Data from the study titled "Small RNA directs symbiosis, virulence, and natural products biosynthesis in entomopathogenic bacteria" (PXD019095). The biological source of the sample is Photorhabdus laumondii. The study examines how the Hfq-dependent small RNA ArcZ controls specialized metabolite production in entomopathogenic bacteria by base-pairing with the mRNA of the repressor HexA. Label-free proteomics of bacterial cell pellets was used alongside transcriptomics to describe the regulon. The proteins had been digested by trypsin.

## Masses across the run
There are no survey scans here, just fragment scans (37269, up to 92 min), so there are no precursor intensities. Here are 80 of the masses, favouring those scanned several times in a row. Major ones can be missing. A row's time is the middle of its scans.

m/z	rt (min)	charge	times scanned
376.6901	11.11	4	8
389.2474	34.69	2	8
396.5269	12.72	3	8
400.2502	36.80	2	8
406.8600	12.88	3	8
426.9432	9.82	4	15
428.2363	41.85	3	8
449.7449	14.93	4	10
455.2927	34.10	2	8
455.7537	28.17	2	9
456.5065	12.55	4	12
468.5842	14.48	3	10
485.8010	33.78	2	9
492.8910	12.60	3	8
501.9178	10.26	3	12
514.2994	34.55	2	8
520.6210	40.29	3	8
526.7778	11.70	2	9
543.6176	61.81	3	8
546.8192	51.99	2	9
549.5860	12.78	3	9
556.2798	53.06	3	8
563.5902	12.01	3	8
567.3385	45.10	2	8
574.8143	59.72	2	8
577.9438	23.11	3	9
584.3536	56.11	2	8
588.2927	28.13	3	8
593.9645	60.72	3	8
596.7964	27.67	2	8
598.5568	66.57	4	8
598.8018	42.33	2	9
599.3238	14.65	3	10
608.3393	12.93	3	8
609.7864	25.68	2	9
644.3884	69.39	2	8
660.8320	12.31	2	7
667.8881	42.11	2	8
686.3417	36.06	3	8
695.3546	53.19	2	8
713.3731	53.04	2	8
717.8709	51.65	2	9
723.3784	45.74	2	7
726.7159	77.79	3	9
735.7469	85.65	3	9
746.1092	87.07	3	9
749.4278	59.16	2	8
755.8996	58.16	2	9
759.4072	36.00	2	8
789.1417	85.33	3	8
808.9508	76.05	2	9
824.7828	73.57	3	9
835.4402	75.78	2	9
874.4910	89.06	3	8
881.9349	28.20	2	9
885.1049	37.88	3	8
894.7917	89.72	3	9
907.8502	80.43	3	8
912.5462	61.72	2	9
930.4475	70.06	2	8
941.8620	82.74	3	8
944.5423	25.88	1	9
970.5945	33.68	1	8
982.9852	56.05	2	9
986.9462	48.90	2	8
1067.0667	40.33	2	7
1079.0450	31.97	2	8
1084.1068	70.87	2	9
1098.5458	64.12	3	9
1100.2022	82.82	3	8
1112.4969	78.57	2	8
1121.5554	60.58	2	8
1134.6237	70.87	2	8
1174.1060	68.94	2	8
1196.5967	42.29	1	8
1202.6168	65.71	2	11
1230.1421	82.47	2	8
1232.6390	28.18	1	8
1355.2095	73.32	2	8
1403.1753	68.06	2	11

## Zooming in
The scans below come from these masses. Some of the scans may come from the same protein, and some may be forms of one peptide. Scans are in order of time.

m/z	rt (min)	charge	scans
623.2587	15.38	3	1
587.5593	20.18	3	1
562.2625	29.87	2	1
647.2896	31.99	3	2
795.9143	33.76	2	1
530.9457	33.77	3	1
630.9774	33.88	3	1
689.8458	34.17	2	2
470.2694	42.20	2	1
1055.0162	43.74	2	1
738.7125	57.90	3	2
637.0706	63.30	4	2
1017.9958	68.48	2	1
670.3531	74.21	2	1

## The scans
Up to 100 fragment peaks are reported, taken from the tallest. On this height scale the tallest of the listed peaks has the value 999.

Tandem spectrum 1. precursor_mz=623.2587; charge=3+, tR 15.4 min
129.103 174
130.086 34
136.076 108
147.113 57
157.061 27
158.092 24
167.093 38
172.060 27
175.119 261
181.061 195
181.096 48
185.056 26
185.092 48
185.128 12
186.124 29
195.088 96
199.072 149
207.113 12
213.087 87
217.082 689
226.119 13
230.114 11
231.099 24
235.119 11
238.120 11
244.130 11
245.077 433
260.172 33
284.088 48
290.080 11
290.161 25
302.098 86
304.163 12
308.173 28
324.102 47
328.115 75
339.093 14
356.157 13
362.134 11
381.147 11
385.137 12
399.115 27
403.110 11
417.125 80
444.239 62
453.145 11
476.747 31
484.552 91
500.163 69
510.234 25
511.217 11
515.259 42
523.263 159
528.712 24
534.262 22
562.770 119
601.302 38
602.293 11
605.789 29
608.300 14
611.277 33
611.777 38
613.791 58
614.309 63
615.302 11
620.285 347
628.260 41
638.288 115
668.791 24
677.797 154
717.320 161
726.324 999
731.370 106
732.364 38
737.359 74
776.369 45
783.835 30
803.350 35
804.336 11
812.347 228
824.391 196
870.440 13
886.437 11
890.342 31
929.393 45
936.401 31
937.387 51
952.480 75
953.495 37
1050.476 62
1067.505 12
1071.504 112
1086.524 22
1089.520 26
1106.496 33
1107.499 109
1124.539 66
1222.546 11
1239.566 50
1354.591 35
Candidates, best first:
- DEGDPDN[Deamidated]GDKSVDNAYR [possible, 40%]
Peak identities: 136.076 Y immonium, 158.092 y1-NH3, 175.119 y1, 185.092 int. DP-CO, 213.087 int. DP, 217.082 a2, 244.130 int. DK, 245.077 b2, 284.088 b3-H2O, 302.098 b3, 328.115 int. DPD, 385.137 int. GDPD, 399.115 b4-H2O, 403.110 int. DN[Deamidated]GD, 417.125 b4, 476.747 y8^2, 500.163 int. PDN[Deamidated]GD, 523.263 y4, 534.262 y9^2, 562.770 y10^2, 611.277 y11-H2O^2, 611.777 y11-NH3^2, 620.285 y11^2, 628.260 int. PDN[Deamidated]GDK, 638.288 y5, 668.791 y12-H2O^2, 677.797 y12^2, 717.320 y13-H2O^2, 726.324 y13^2, 737.359 y6, 783.835 y14^2, 803.350 y15-H2O^2, 812.347 y15^2, 824.391 y7, 952.480 y8, 953.495 y8 13C, 1050.476 y9-NH3, 1067.505 y9, 1107.499 y10-NH3, 1124.539 y10, 1222.546 y11-NH3, 1239.566 y11, 1354.591 y12

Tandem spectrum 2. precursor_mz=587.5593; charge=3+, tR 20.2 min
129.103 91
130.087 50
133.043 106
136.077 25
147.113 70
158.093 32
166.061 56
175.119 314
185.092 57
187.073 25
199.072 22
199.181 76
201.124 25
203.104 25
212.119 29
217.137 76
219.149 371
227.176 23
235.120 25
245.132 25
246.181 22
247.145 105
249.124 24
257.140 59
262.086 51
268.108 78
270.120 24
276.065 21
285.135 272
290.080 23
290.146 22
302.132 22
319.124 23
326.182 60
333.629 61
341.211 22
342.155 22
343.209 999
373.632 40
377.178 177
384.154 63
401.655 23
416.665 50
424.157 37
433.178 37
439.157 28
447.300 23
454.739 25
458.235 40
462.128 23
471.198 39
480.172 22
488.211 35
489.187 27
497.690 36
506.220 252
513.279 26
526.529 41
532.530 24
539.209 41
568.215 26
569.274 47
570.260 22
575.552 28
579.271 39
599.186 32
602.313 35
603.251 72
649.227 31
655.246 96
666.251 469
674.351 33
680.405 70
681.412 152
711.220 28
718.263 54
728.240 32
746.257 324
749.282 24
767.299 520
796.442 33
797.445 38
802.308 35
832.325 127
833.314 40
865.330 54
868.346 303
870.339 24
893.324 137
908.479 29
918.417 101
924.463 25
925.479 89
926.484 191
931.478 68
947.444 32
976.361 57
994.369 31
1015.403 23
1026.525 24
Candidates, best first:
- FHGEDC[Carbamidomethyl]FTTC[Carbamidomethyl]ESDR [confident, 99%]
Peak identities: 133.043 C(cam) immonium, 158.093 y1-NH3, 175.119 y1, 185.092 int. TT-H2O, 187.073 int. GE, 203.104 int. TT, 249.124 int. FT, 257.140 a2, 262.086 int. TC[Carbamidomethyl], 276.065 int. DC[Carbamidomethyl], 285.135 b2, 290.080 int. C[Carbamidomethyl]E, 290.146 y2, 333.629 y5^2, 342.155 b3, 373.632 b6^2, 377.178 y3, 384.154 y6^2, 439.157 int. HGED, 462.128 int. GEDC[Carbamidomethyl], 471.198 b4, 488.211 y4-H2O, 497.690 b8^2, 506.220 y4, 539.209 b9-H2O^2, 568.215 b5-H2O, 649.227 y5-NH3, 666.251 y5, 718.263 a6, 728.240 b6-H2O, 746.257 b6, 749.282 y6-H2O, 767.299 y6, 865.330 a7, 868.346 y7, 893.324 b7, 976.361 b8-H2O, 994.369 b8

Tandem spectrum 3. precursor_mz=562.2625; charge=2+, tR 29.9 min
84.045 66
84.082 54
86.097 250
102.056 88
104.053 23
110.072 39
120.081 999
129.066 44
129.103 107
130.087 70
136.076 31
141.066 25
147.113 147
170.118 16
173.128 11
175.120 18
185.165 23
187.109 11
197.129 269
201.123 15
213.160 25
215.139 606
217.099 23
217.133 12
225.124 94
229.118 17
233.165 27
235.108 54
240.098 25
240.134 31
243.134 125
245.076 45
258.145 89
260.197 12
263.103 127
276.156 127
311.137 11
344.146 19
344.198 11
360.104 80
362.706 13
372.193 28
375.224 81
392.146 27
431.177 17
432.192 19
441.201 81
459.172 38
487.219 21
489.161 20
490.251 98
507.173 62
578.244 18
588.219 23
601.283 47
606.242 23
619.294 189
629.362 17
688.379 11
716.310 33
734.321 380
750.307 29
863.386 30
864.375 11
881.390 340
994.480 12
Candidates, best first:
- ELFDEDVEK [confident, 99%]
Peak identities: 84.045 E-H2O immonium, 84.082 K-NH3 immonium, 86.097 L/I immonium, 102.056 a1, 120.081 F immonium, 129.103 y1-H2O, 130.087 y1-NH3, 147.113 y1, 201.123 int. VE-CO, 215.139 a2, 225.124 b2-H2O, 229.118 int. VE, 235.108 int. FD-CO, 243.134 b2, 245.076 int. DE, 258.145 y2-H2O, 263.103 int. FD, 276.156 y2, 344.146 int. EDV, 360.104 int. DED, 372.193 b3-H2O, 375.224 y3, 392.146 int. FDE, 432.192 y7-H2O^2, 441.201 y7^2, 459.172 int. DEDV, 487.219 b4-H2O, 490.251 y4, 507.173 int. FDED, 601.283 y5-H2O, 619.294 y5, 716.310 y6-H2O, 734.321 y6, 863.386 y7-H2O, 864.375 y7-H2O 13C, 881.390 y7, 994.480 y8

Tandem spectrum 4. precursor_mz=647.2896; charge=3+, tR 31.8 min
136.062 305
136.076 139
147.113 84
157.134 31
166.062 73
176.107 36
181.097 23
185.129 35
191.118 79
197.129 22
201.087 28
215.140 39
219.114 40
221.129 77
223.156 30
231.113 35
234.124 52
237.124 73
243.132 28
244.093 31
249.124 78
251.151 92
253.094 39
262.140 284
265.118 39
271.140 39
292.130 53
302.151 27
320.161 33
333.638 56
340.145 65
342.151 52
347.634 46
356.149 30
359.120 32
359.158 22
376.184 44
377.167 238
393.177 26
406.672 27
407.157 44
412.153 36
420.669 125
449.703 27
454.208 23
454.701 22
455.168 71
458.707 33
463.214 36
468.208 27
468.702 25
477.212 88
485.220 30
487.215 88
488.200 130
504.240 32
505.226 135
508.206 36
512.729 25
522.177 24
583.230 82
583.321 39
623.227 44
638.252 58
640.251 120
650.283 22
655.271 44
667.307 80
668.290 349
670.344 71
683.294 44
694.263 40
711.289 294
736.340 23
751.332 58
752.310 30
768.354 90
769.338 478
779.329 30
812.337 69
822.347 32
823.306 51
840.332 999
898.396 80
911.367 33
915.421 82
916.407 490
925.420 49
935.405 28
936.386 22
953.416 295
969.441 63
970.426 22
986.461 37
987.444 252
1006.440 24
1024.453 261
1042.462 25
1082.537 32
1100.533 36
Candidates, best first: none found

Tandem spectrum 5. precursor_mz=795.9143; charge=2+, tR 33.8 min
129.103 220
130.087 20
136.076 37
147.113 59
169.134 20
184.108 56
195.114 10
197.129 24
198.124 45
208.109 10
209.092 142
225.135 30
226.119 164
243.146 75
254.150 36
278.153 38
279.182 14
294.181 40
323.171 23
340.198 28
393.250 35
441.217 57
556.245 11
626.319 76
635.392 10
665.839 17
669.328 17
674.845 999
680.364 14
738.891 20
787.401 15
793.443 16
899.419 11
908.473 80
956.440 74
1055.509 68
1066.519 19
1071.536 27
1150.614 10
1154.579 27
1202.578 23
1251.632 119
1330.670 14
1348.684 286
Candidates, best first:
- NKPPVVGTELDYMK [confident, 99%]
Peak identities: 129.103 y1-H2O, 130.087 y1-NH3, 136.076 Y immonium, 147.113 y1, 169.134 int. PV-CO, 195.114 int. PP, 197.129 int. PV, 225.135 b2-H2O, 226.119 b2-NH3, 243.146 b2, 278.153 y2, 294.181 int. PPV, 323.171 b3-NH3, 340.198 b3, 393.250 int. PPVV, 441.217 y3, 556.245 y4, 626.319 y11^2, 635.392 b6, 665.839 y12-H2O^2, 669.328 y5, 674.845 y12^2, 738.891 y13^2, 787.401 parent-NH3^2, 899.419 y7, 956.440 y8, 1055.509 y9, 1150.614 b11, 1154.579 y10, 1251.632 y11, 1330.670 y12-H2O, 1348.684 y12

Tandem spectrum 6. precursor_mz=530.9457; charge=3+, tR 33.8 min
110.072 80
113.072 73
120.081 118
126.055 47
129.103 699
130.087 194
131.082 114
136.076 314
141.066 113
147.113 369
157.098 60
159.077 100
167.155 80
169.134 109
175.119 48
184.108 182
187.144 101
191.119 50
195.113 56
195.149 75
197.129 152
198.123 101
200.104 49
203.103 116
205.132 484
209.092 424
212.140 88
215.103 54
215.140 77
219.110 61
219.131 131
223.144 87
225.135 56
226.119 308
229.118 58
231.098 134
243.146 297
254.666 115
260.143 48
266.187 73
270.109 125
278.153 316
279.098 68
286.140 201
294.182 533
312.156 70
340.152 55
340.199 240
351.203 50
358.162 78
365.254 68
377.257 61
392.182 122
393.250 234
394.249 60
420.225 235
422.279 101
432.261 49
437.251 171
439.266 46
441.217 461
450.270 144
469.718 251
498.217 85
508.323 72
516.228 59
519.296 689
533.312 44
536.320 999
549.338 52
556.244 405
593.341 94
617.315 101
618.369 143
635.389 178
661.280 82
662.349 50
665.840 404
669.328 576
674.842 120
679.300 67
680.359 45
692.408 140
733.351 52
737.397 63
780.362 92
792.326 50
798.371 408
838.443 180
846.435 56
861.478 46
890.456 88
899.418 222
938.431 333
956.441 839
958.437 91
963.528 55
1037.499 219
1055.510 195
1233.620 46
The same neutral mass as scan 5, at another charge and at about the same time. Recurring here: that scan's y2, y3, y4, y5, y7, y8, y9 and y12^2.
Candidates, best first:
- NKPPVVGTELDYMK [confident, 99%]
Peak identities: 113.072 b2-H2O^2, 129.103 y1-H2O, 130.087 y1-NH3, 131.082 int. GT-CO, 136.076 Y immonium, 141.066 int. GT-H2O, 147.113 y1, 157.098 int. VG, 159.077 int. GT, 169.134 int. PV-CO, 195.113 int. PP, 197.129 int. PV, 203.103 int. TE-CO, 219.131 b4^2, 225.135 b2-H2O, 226.119 b2-NH3, 229.118 int. LD, 231.098 int. TE, 243.146 b2, 260.143 y2-H2O, 270.109 y4-NH3^2, 278.153 y2, 279.098 int. DY, 294.182 int. PPV, 340.152 int. ELD-H2O, 340.199 b3, 358.162 int. ELD, 392.182 int. LDY, 393.250 int. PPVV, 394.249 int. PPVV 13C, 420.225 b4-NH3, 422.279 int. KPPV, 437.251 b4, 441.217 y3, 450.270 int. PPVVG, 469.718 y8-H2O^2, 508.323 a5, 519.296 b5-NH3, 536.320 b5, 556.244 y4, 617.315 y11-H2O^2, 635.389 b6, 665.840 y12-H2O^2, 669.328 y5, 674.842 y12^2, 692.408 b7, 780.362 y6-H2O, 798.371 y6, 899.418 y7, 938.431 y8-H2O, 956.441 y8, 1037.499 y9-H2O, 1055.510 y9, 1233.620 y11-H2O

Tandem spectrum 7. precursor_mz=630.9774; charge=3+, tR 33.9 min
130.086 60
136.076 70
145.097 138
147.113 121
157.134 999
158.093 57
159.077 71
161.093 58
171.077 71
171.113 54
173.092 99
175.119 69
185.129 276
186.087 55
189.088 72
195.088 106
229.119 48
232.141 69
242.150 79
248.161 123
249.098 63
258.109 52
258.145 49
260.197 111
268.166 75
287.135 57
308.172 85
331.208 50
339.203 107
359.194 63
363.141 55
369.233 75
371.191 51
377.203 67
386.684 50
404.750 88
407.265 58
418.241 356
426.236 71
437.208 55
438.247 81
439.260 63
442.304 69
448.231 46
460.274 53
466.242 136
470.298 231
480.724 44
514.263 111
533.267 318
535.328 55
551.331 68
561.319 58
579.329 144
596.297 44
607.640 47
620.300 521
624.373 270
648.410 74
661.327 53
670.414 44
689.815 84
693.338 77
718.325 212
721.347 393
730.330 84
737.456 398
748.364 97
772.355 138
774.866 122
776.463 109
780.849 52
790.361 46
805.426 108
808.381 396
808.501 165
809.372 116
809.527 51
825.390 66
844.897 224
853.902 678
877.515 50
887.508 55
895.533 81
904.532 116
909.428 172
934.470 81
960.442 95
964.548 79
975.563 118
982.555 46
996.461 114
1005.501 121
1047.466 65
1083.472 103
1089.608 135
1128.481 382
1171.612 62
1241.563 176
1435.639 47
Candidates, best first:
- ALGTIGHIGC[Carbamidomethyl]YSFHETK [confident, 99%]
Peak identities: 130.086 y1-NH3, 136.076 Y immonium, 147.113 y1, 157.134 a2, 185.129 b2, 242.150 b3, 248.161 y2, 308.172 int. IGH, 359.194 y3-H2O, 377.203 y3, 514.263 y4, 661.327 y5, 689.815 y11^2, 718.325 y12^2, 748.364 y6, 774.866 y13^2, 825.390 y14^2, 844.897 y15-H2O^2, 853.902 y15^2, 1128.481 y9, 1241.563 y10, 1435.639 y12
Another precursor seems to contribute: TANAQQLQFIK, 2+, precursor 631.35. Ions: 173.092 b2, 260.197 y2, 287.135 b3, 407.265 y3, 535.328 y4, 648.410 y5, 776.463 y6, 904.532 y7, 975.563 y8, 1089.608 y9

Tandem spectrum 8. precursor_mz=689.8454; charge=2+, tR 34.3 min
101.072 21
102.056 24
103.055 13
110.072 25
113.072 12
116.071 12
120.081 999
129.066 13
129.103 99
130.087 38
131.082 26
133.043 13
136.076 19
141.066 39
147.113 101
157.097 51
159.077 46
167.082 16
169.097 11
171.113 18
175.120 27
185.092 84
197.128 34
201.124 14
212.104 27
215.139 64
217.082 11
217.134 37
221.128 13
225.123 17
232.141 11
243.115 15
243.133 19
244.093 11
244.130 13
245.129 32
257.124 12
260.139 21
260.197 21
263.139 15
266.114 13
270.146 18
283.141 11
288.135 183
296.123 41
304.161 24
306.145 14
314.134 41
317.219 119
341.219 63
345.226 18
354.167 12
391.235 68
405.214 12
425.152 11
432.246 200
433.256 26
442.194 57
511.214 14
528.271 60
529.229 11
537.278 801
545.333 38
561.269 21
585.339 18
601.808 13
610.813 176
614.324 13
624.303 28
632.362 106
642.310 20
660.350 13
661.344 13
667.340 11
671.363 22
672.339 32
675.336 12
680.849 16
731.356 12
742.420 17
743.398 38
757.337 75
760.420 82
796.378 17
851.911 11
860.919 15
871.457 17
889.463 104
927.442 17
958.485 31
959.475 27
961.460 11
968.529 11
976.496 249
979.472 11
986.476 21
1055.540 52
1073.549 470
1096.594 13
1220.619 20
Candidates, best first: unassigned

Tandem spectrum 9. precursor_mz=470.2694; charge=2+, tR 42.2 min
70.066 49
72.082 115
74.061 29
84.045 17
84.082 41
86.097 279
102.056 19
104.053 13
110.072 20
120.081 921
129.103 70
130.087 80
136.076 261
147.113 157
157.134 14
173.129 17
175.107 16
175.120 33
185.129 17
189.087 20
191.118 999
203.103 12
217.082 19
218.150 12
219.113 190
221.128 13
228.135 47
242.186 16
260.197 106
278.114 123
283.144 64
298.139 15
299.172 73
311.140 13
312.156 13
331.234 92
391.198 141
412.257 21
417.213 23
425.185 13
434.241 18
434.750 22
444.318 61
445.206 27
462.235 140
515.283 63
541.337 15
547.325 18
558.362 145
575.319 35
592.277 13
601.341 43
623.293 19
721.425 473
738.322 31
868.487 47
Candidates, best first:
- AFYNLAIK [confident, 99%]
Peak identities: 84.082 K-NH3 immonium, 86.097 L/I immonium, 120.081 F immonium, 129.103 y1-H2O, 130.087 y1-NH3, 136.076 Y immonium, 147.113 y1, 157.134 int. LA-CO, 185.129 int. LA, 191.118 a2, 219.113 b2, 228.135 int. NL, 242.186 y2-H2O, 260.197 y2, 278.114 int. YN, 283.144 int. FY-CO, 299.172 int. NLA, 311.140 int. FY, 331.234 y3, 391.198 int. YNL, 412.257 int. NLAI, 425.185 int. FYN, 434.750 y7^2, 444.318 y4, 462.235 int. YNLA, 541.337 y5-NH3, 558.362 y5, 592.277 b5-NH3, 721.425 y6, 868.487 y7

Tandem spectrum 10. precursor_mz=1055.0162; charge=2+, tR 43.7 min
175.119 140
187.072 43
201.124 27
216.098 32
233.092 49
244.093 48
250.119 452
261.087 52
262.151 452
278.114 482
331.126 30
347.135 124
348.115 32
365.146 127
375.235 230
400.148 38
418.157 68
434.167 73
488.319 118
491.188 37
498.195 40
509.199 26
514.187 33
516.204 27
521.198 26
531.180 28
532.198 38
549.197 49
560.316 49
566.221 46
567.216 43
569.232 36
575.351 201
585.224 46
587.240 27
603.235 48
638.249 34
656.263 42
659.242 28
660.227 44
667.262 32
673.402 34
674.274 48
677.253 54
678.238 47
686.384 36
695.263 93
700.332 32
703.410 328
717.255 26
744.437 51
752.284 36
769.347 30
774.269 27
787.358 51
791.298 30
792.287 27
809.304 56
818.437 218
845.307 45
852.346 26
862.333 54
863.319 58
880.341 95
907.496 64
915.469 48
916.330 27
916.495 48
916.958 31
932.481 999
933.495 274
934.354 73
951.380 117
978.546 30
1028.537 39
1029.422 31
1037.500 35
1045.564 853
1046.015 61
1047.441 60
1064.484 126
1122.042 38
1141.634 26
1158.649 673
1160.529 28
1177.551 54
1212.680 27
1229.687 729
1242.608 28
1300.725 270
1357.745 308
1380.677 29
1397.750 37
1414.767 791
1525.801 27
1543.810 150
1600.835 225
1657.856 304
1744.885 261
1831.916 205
Candidates, best first:
- NYSSGGEGGAALINDQSLISR [confident, 99%]
Peak identities: 175.119 y1, 187.072 int. GE, 201.124 int. SL, 216.098 int. QS, 244.093 int. DQ, 250.119 a2, 261.087 b2-NH3, 262.151 y2, 278.114 b2, 331.126 int. DQS, 347.135 b3-H2O, 348.115 b3-NH3, 365.146 b3, 375.235 y3, 434.167 b4-H2O, 488.319 y4, 491.188 b5-H2O, 509.199 b5, 549.197 b6-NH3, 566.221 b6, 575.351 y5, 667.262 a7, 677.253 b7-H2O, 678.238 b7-NH3, 686.384 y6-NH3, 695.263 b7, 703.410 y6, 752.284 b8, 791.298 b9-H2O, 792.287 b9-NH3, 809.304 b9, 818.437 y7, 852.346 a10, 862.333 b10-H2O, 863.319 b10-NH3, 880.341 b10, 932.481 y8, 933.495 y8 13C, 934.354 b11-NH3, 951.380 b11, 1028.537 y9-NH3, 1045.564 y9, 1046.015 parent-H2O^2, 1047.441 b12-NH3, 1158.649 y10, 1160.529 b13-NH3, 1177.551 b13, 1229.687 y11, 1300.725 y12, 1357.745 y13, 1397.750 y14-NH3, 1414.767 y14, 1525.801 y15-H2O, 1543.810 y15, 1600.835 y16, 1657.856 y17, 1744.885 y18, 1831.916 y19

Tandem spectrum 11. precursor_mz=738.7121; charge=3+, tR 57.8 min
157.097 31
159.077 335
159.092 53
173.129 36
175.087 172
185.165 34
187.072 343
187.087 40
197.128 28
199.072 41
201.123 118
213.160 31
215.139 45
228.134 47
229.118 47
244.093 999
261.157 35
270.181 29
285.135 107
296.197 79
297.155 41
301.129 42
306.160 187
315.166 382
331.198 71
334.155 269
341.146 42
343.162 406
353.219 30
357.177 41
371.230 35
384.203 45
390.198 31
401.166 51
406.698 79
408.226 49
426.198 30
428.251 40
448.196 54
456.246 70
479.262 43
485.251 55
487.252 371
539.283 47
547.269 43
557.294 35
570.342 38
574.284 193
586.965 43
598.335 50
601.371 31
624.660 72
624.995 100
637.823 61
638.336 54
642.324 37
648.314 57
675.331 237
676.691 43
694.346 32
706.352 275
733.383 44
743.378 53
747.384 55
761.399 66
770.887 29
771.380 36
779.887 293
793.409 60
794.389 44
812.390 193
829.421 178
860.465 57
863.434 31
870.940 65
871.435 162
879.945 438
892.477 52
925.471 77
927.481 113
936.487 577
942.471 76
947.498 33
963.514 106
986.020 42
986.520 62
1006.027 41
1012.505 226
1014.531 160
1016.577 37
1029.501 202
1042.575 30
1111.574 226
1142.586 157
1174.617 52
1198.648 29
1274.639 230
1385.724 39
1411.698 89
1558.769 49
Candidates, best first:
- DAGVLTVFHYVSLHTSPGGEK [confident, 99%]
Peak identities: 157.097 int. GV, 159.077 a2, 173.129 int. TV-CO, 185.165 int. VL-CO, 187.072 b2, 187.087 y4-NH3^2, 197.128 int. LT-H2O, 201.123 int. TV, 213.160 int. VL, 215.139 int. LT, 228.134 int. AGV, 244.093 b3, 270.181 int. GVL, 285.135 int. FH, 301.129 int. HY, 315.166 y3-H2O, 341.146 int. PGGE, 343.162 b4, 371.230 int. GVLT, 384.203 int. VFH, 390.198 y4, 406.698 y8^2, 428.251 a5, 448.196 int. FHY, 456.246 b5, 485.251 int. TVFH, 487.252 y5, 539.283 b6-H2O, 547.269 int. VFHY, 557.294 b6, 574.284 y6, 637.823 y12^2, 638.336 y12^2 13C, 675.331 y7, 676.691 y19^3, 706.352 y13^2, 761.399 b14-H2O^2, 770.887 y14-H2O^2, 771.380 y14-NH3^2, 779.887 y14^2, 812.390 y8, 829.421 y15^2, 870.940 y16-H2O^2, 871.435 y16-NH3^2, 879.945 y16^2, 925.471 y9, 927.481 y17-H2O^2, 936.487 y17^2, 986.020 y18^2, 986.520 y18^2 13C, 1006.027 y19-NH3^2, 1012.505 y10, 1014.531 y19^2, 1111.574 y11, 1274.639 y12, 1411.698 y13, 1558.769 y14
Another precursor seems to contribute: FWLSAGATYAFNK, 2+, precursor 738.37. Ions: 261.157 y2, 334.155 b2, 408.226 y3, 479.262 y4, 642.324 y5, 743.378 y6, 942.471 y9, 1029.501 y10, 1142.586 y11

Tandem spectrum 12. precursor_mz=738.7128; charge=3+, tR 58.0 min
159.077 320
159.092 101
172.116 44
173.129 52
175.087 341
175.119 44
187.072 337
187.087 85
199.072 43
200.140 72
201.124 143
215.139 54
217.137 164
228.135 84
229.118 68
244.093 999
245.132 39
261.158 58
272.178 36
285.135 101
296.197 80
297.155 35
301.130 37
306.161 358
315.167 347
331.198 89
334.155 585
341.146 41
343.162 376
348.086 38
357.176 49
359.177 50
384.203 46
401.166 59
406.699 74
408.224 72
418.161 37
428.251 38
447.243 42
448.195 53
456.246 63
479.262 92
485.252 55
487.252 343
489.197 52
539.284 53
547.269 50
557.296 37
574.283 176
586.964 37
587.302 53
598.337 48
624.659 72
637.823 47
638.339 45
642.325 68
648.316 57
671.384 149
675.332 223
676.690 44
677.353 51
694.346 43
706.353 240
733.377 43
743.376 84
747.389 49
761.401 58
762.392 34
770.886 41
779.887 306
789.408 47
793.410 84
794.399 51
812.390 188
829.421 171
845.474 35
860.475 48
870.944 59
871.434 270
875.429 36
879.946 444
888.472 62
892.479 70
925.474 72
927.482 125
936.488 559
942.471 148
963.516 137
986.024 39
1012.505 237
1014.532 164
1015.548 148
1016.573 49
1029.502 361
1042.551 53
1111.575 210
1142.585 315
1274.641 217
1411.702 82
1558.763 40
Same precursor as scan 11 and at about the same time. Recurring here: that scan's y14, y14^2, y15^2, y16^2, y17^2, y18^2, y19^2 and y19^3.
Candidates, best first:
- DAGVLTVFHYVSLHTSPGGEK [confident, 99%]
Peak identities: 159.077 a2, 173.129 int. TV-CO, 187.072 b2, 187.087 y4-NH3^2, 201.124 int. TV, 215.139 int. LT, 228.135 int. AGV, 244.093 b3, 285.135 int. FH, 301.130 int. HY, 315.167 y3-H2O, 341.146 int. PGGE, 343.162 b4, 384.203 int. VFH, 406.699 y8^2, 428.251 a5, 448.195 int. FHY, 456.246 b5, 485.252 int. TVFH, 487.252 y5, 539.284 b6-H2O, 547.269 int. VFHY, 557.296 b6, 574.283 y6, 637.823 y12^2, 675.332 y7, 676.690 y19^3, 706.353 y13^2, 761.401 b14-H2O^2, 770.886 y14-H2O^2, 779.887 y14^2, 812.390 y8, 829.421 y15^2, 870.944 y16-H2O^2, 871.434 y16-NH3^2, 879.946 y16^2, 925.474 y9, 927.482 y17-H2O^2, 936.488 y17^2, 986.024 y18^2, 1012.505 y10, 1014.532 y19^2, 1111.575 y11, 1274.641 y12, 1411.702 y13, 1558.763 y14
Another precursor seems to contribute: FWLSAGATYAFNK, 2+, precursor 738.37. Ions: 261.158 y2, 334.155 b2, 408.224 y3, 447.243 b3, 479.262 y4, 642.325 y5, 733.377 b7, 743.376 y6, 942.471 y9, 1029.502 y10, 1142.585 y11

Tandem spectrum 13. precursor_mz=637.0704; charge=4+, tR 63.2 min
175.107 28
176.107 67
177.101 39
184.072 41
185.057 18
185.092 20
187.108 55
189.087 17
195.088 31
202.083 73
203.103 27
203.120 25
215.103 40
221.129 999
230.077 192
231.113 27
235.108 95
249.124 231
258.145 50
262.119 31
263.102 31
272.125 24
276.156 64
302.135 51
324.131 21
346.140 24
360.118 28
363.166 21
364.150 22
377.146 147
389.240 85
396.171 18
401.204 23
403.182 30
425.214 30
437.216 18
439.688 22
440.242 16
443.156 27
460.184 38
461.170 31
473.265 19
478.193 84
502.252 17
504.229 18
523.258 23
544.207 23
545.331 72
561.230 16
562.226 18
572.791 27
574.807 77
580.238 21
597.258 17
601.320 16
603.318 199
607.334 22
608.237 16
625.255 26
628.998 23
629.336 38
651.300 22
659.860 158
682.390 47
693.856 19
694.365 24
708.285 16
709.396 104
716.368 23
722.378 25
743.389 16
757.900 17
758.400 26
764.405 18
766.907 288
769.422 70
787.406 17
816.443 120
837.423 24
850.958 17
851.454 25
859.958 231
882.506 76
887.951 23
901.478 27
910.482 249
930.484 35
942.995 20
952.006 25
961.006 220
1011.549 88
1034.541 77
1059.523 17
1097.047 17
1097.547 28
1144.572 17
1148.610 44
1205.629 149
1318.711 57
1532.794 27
Candidates, best first:
- TFNDFTTSVDVIGHELSHGVIEK [confident, 99%]
Peak identities: 175.107 int. TT-CO, 185.092 int. TT-H2O, 187.108 int. SV, 189.087 int. TS, 195.088 int. GH, 202.083 int. ND-CO, 203.103 int. TT, 215.103 int. VD, 221.129 a2, 230.077 int. ND, 231.113 b2-H2O, 235.108 int. DF-CO, 249.124 b2, 258.145 y2-H2O, 262.119 int. FN, 263.102 int. DF, 276.156 y2, 302.135 int. SVD, 324.131 int. GHE, 346.140 b3-NH3, 363.166 b3, 364.150 int. DFT, 377.146 int. FND, 389.240 y3, 401.204 int. SVDV, 403.182 int. TSVD, 437.216 int. IGHE, 440.242 y12^3, 460.184 b4-H2O, 461.170 b4-NH3, 473.265 y13^3, 478.193 b4, 545.331 y5, 574.807 y10^2, 603.318 y11^2, 608.237 b5-NH3, 659.860 y12^2, 682.390 y6, 709.396 y13^2, 757.900 y14-H2O^2, 758.400 y14-NH3^2, 766.907 y14^2, 769.422 y7, 816.443 y15^2, 850.958 y16-H2O^2, 851.454 y16-H2O^2 13C, 859.958 y16^2, 882.506 y8, 901.478 y17-H2O^2, 910.482 y17^2, 952.006 y18-H2O^2, 961.006 y18^2, 1011.549 y9, 1034.541 y19^2, 1148.610 y10, 1205.629 y11, 1318.711 y12

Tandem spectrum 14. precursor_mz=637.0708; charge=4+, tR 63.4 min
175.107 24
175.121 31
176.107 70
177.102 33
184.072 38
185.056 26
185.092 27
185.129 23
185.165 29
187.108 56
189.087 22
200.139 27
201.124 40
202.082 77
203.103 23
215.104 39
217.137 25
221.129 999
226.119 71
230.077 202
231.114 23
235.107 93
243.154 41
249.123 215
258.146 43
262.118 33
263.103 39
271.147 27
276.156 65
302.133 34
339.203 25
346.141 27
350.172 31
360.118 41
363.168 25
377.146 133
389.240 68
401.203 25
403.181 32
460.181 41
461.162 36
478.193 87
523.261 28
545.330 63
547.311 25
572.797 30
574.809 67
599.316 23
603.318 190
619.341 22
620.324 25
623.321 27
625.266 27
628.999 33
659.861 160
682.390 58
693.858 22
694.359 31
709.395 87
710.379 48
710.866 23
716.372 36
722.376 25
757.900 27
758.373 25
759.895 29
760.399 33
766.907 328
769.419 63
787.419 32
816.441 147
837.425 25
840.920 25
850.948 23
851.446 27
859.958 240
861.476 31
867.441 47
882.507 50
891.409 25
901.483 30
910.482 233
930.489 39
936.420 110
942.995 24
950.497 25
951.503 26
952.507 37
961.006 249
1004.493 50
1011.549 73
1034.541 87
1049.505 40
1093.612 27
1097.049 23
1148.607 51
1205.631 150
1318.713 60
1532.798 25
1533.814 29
The same precursor as scan 13 and at about the same time. Recurring here: scan 13's y12^2, y13^2, y14^2, y15^2, y16^2, y17^2, y18^2 and y19^2.
Candidates, best first:
- TFNDFTTSVDVIGHELSHGVIEK [confident, 99%]
Peak identities: 175.107 int. TT-CO, 185.092 int. TT-H2O, 187.108 int. SV, 189.087 int. TS, 201.124 int. LS, 202.082 int. ND-CO, 203.103 int. TT, 215.104 int. VD, 221.129 a2, 230.077 int. ND, 231.114 b2-H2O, 235.107 int. DF-CO, 249.123 b2, 258.146 y2-H2O, 262.118 int. FN, 263.103 int. DF, 276.156 y2, 302.133 int. SVD, 346.141 b3-NH3, 350.172 int. FTT, 363.168 b3, 377.146 int. FND, 389.240 y3, 401.203 int. SVDV, 403.181 int. TSVD, 460.181 b4-H2O, 478.193 b4, 545.330 y5, 574.809 y10^2, 603.318 y11^2, 625.266 b5, 659.861 y12^2, 682.390 y6, 709.395 y13^2, 757.900 y14-H2O^2, 766.907 y14^2, 769.419 y7, 816.441 y15^2, 850.948 y16-H2O^2, 851.446 y16-NH3^2, 859.958 y16^2, 882.507 y8, 901.483 y17-H2O^2, 910.482 y17^2, 961.006 y18^2, 1011.549 y9, 1034.541 y19^2, 1148.607 y10, 1205.631 y11, 1318.713 y12, 1532.798 y14, 1533.814 y14 13C

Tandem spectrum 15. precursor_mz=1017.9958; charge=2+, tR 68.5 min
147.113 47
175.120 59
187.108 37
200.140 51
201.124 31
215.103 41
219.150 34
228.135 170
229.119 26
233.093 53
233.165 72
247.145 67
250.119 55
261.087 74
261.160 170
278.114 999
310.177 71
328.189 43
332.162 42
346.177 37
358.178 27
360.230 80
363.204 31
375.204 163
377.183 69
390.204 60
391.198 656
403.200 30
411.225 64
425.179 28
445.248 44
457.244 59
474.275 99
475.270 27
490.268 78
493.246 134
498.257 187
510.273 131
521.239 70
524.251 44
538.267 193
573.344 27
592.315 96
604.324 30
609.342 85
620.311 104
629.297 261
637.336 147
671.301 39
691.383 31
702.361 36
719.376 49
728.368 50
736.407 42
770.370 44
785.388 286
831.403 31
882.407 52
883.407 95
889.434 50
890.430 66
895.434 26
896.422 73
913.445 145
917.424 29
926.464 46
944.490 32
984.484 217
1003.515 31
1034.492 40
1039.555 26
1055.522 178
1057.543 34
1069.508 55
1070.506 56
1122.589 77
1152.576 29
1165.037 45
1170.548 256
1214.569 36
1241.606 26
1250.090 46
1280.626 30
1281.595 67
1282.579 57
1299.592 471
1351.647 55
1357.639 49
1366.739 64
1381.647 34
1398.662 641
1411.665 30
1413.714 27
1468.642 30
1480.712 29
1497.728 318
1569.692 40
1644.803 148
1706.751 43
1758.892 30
Candidates, best first:
- YNLFVVEDAAQGVMSTYK [confident, 99%]
Peak identities: 147.113 y1, 200.140 int. NL-CO, 201.124 int. VE-CO, 219.150 int. FV-CO, 228.135 int. NL, 229.119 int. VE, 233.165 int. LF-CO, 247.145 int. FV, 250.119 a2, 261.087 b2-NH3, 261.160 int. LF, 278.114 b2, 310.177 y2, 328.189 int. VVE, 360.230 int. LFV, 363.204 a3, 375.204 int. NLF, 391.198 b3, 411.225 y3, 474.275 int. NLFV, 475.270 int. NLFV 13C, 498.257 y4, 510.273 a4, 521.239 b4-NH3, 538.267 b4, 609.342 a5, 620.311 b5-NH3, 629.297 y5, 637.336 b5, 719.376 b6-NH3, 728.368 y6, 736.407 b6, 785.388 y7, 895.434 y8-H2O, 896.422 y8-NH3, 913.445 y8, 984.484 y9, 1034.492 b9-NH3, 1055.522 y10, 1170.548 y11, 1299.592 y12, 1398.662 y13, 1480.712 y14-NH3, 1497.728 y14, 1644.803 y15

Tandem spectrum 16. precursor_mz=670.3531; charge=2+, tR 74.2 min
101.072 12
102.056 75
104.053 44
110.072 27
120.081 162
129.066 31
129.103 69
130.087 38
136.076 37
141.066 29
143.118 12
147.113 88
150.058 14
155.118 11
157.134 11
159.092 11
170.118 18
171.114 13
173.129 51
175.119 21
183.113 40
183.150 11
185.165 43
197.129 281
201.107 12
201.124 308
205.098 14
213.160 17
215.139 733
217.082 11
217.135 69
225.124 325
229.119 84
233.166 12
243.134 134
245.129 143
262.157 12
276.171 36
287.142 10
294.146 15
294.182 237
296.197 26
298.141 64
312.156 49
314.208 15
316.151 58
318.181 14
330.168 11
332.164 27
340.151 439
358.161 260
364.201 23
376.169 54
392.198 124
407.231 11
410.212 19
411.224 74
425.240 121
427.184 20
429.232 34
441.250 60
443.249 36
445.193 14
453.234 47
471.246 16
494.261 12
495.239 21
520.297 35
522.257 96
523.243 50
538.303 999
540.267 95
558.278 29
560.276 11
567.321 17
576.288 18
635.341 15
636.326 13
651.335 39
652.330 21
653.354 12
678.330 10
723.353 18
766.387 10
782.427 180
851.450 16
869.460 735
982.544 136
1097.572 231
Candidates, best first:
- ELDISIMPFFK [confident, 99%]
Peak identities: 102.056 a1, 104.053 M immonium, 120.081 F immonium, 129.103 y1-H2O, 130.087 y1-NH3, 147.113 y1, 173.129 int. IS-CO, 183.113 int. IS-H2O, 201.124 int. IS, 215.139 a2, 217.135 int. IM-CO, 225.124 b2-H2O, 229.119 int. LD, 243.134 b2, 245.129 int. IM, 276.171 y2-H2O, 294.182 y2, 296.197 int. ISI-H2O, 298.141 int. DIS-H2O, 314.208 int. ISI, 316.151 int. DIS, 330.168 a3, 332.164 int. SIM, 340.151 b3-H2O, 358.161 b3, 376.169 int. MPF, 392.198 int. PFF, 429.232 int. LDIS, 441.250 y3, 443.249 a4, 453.234 b4-H2O, 471.246 b4, 520.297 y4-H2O, 523.243 int. MPFF, 538.303 y4, 540.267 b5-H2O, 558.278 b5, 653.354 b6-H2O, 782.427 y6, 851.450 y7-H2O, 869.460 y7, 982.544 y8, 1097.572 y9

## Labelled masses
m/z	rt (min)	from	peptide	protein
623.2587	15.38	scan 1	DEGDPDN[Deamidated]GDKSVDNAYR (only a guess)	Neutral metalloproteinase (A0A6L9JFS7), if the peptide is right
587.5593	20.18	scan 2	FHGEDC[Carbamidomethyl]FTTC[Carbamidomethyl]ESDR	rffA
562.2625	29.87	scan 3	ELFDEDVEK	Neutral metalloproteinase (A0A6L9JFS7)
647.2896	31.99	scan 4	unassigned	-
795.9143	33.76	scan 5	NKPPVVGTELDYMK	rffA
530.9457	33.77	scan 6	NKPPVVGTELDYMK	rffA
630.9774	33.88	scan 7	ALGTIGHIGC[Carbamidomethyl]YSFHETK	rffA
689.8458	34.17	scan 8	unassigned	-
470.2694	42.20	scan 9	AFYNLAIK	Neutral metalloproteinase (A0A6L9JFS7)
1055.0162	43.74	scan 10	NYSSGGEGGAALINDQSLISR	rffA
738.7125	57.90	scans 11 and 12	DAGVLTVFHYVSLHTSPGGEK	rffA
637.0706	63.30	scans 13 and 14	TFNDFTTSVDVIGHELSHGVIEK	Neutral metalloproteinase (A0A6L9JFS7)
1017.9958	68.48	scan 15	YNLFVVEDAAQGVMSTYK	rffA
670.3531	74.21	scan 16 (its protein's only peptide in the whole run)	ELDISIMPFFK	sdhE (rests on one peptide)

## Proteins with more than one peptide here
- Scans 2, 5, 6, 7, 10, 11, 12 and 15: 6 peptides of dTDP-4-amino-4,6-dideoxygalactose transaminase (rffA, A0A6L9JN41). These scans cover residues 5-18, 145-162, 165-202, 312-332 and 336-349 of its 376 residues.
- Scans 3, 9, 13 and 14: 3 peptides of Neutral metalloproteinase (GPY51_03050, A0A6L9JFS7). These scans cover residues 154-176, 280-287 and 328-336 of its 365 residues. Scan 1 may belong here too.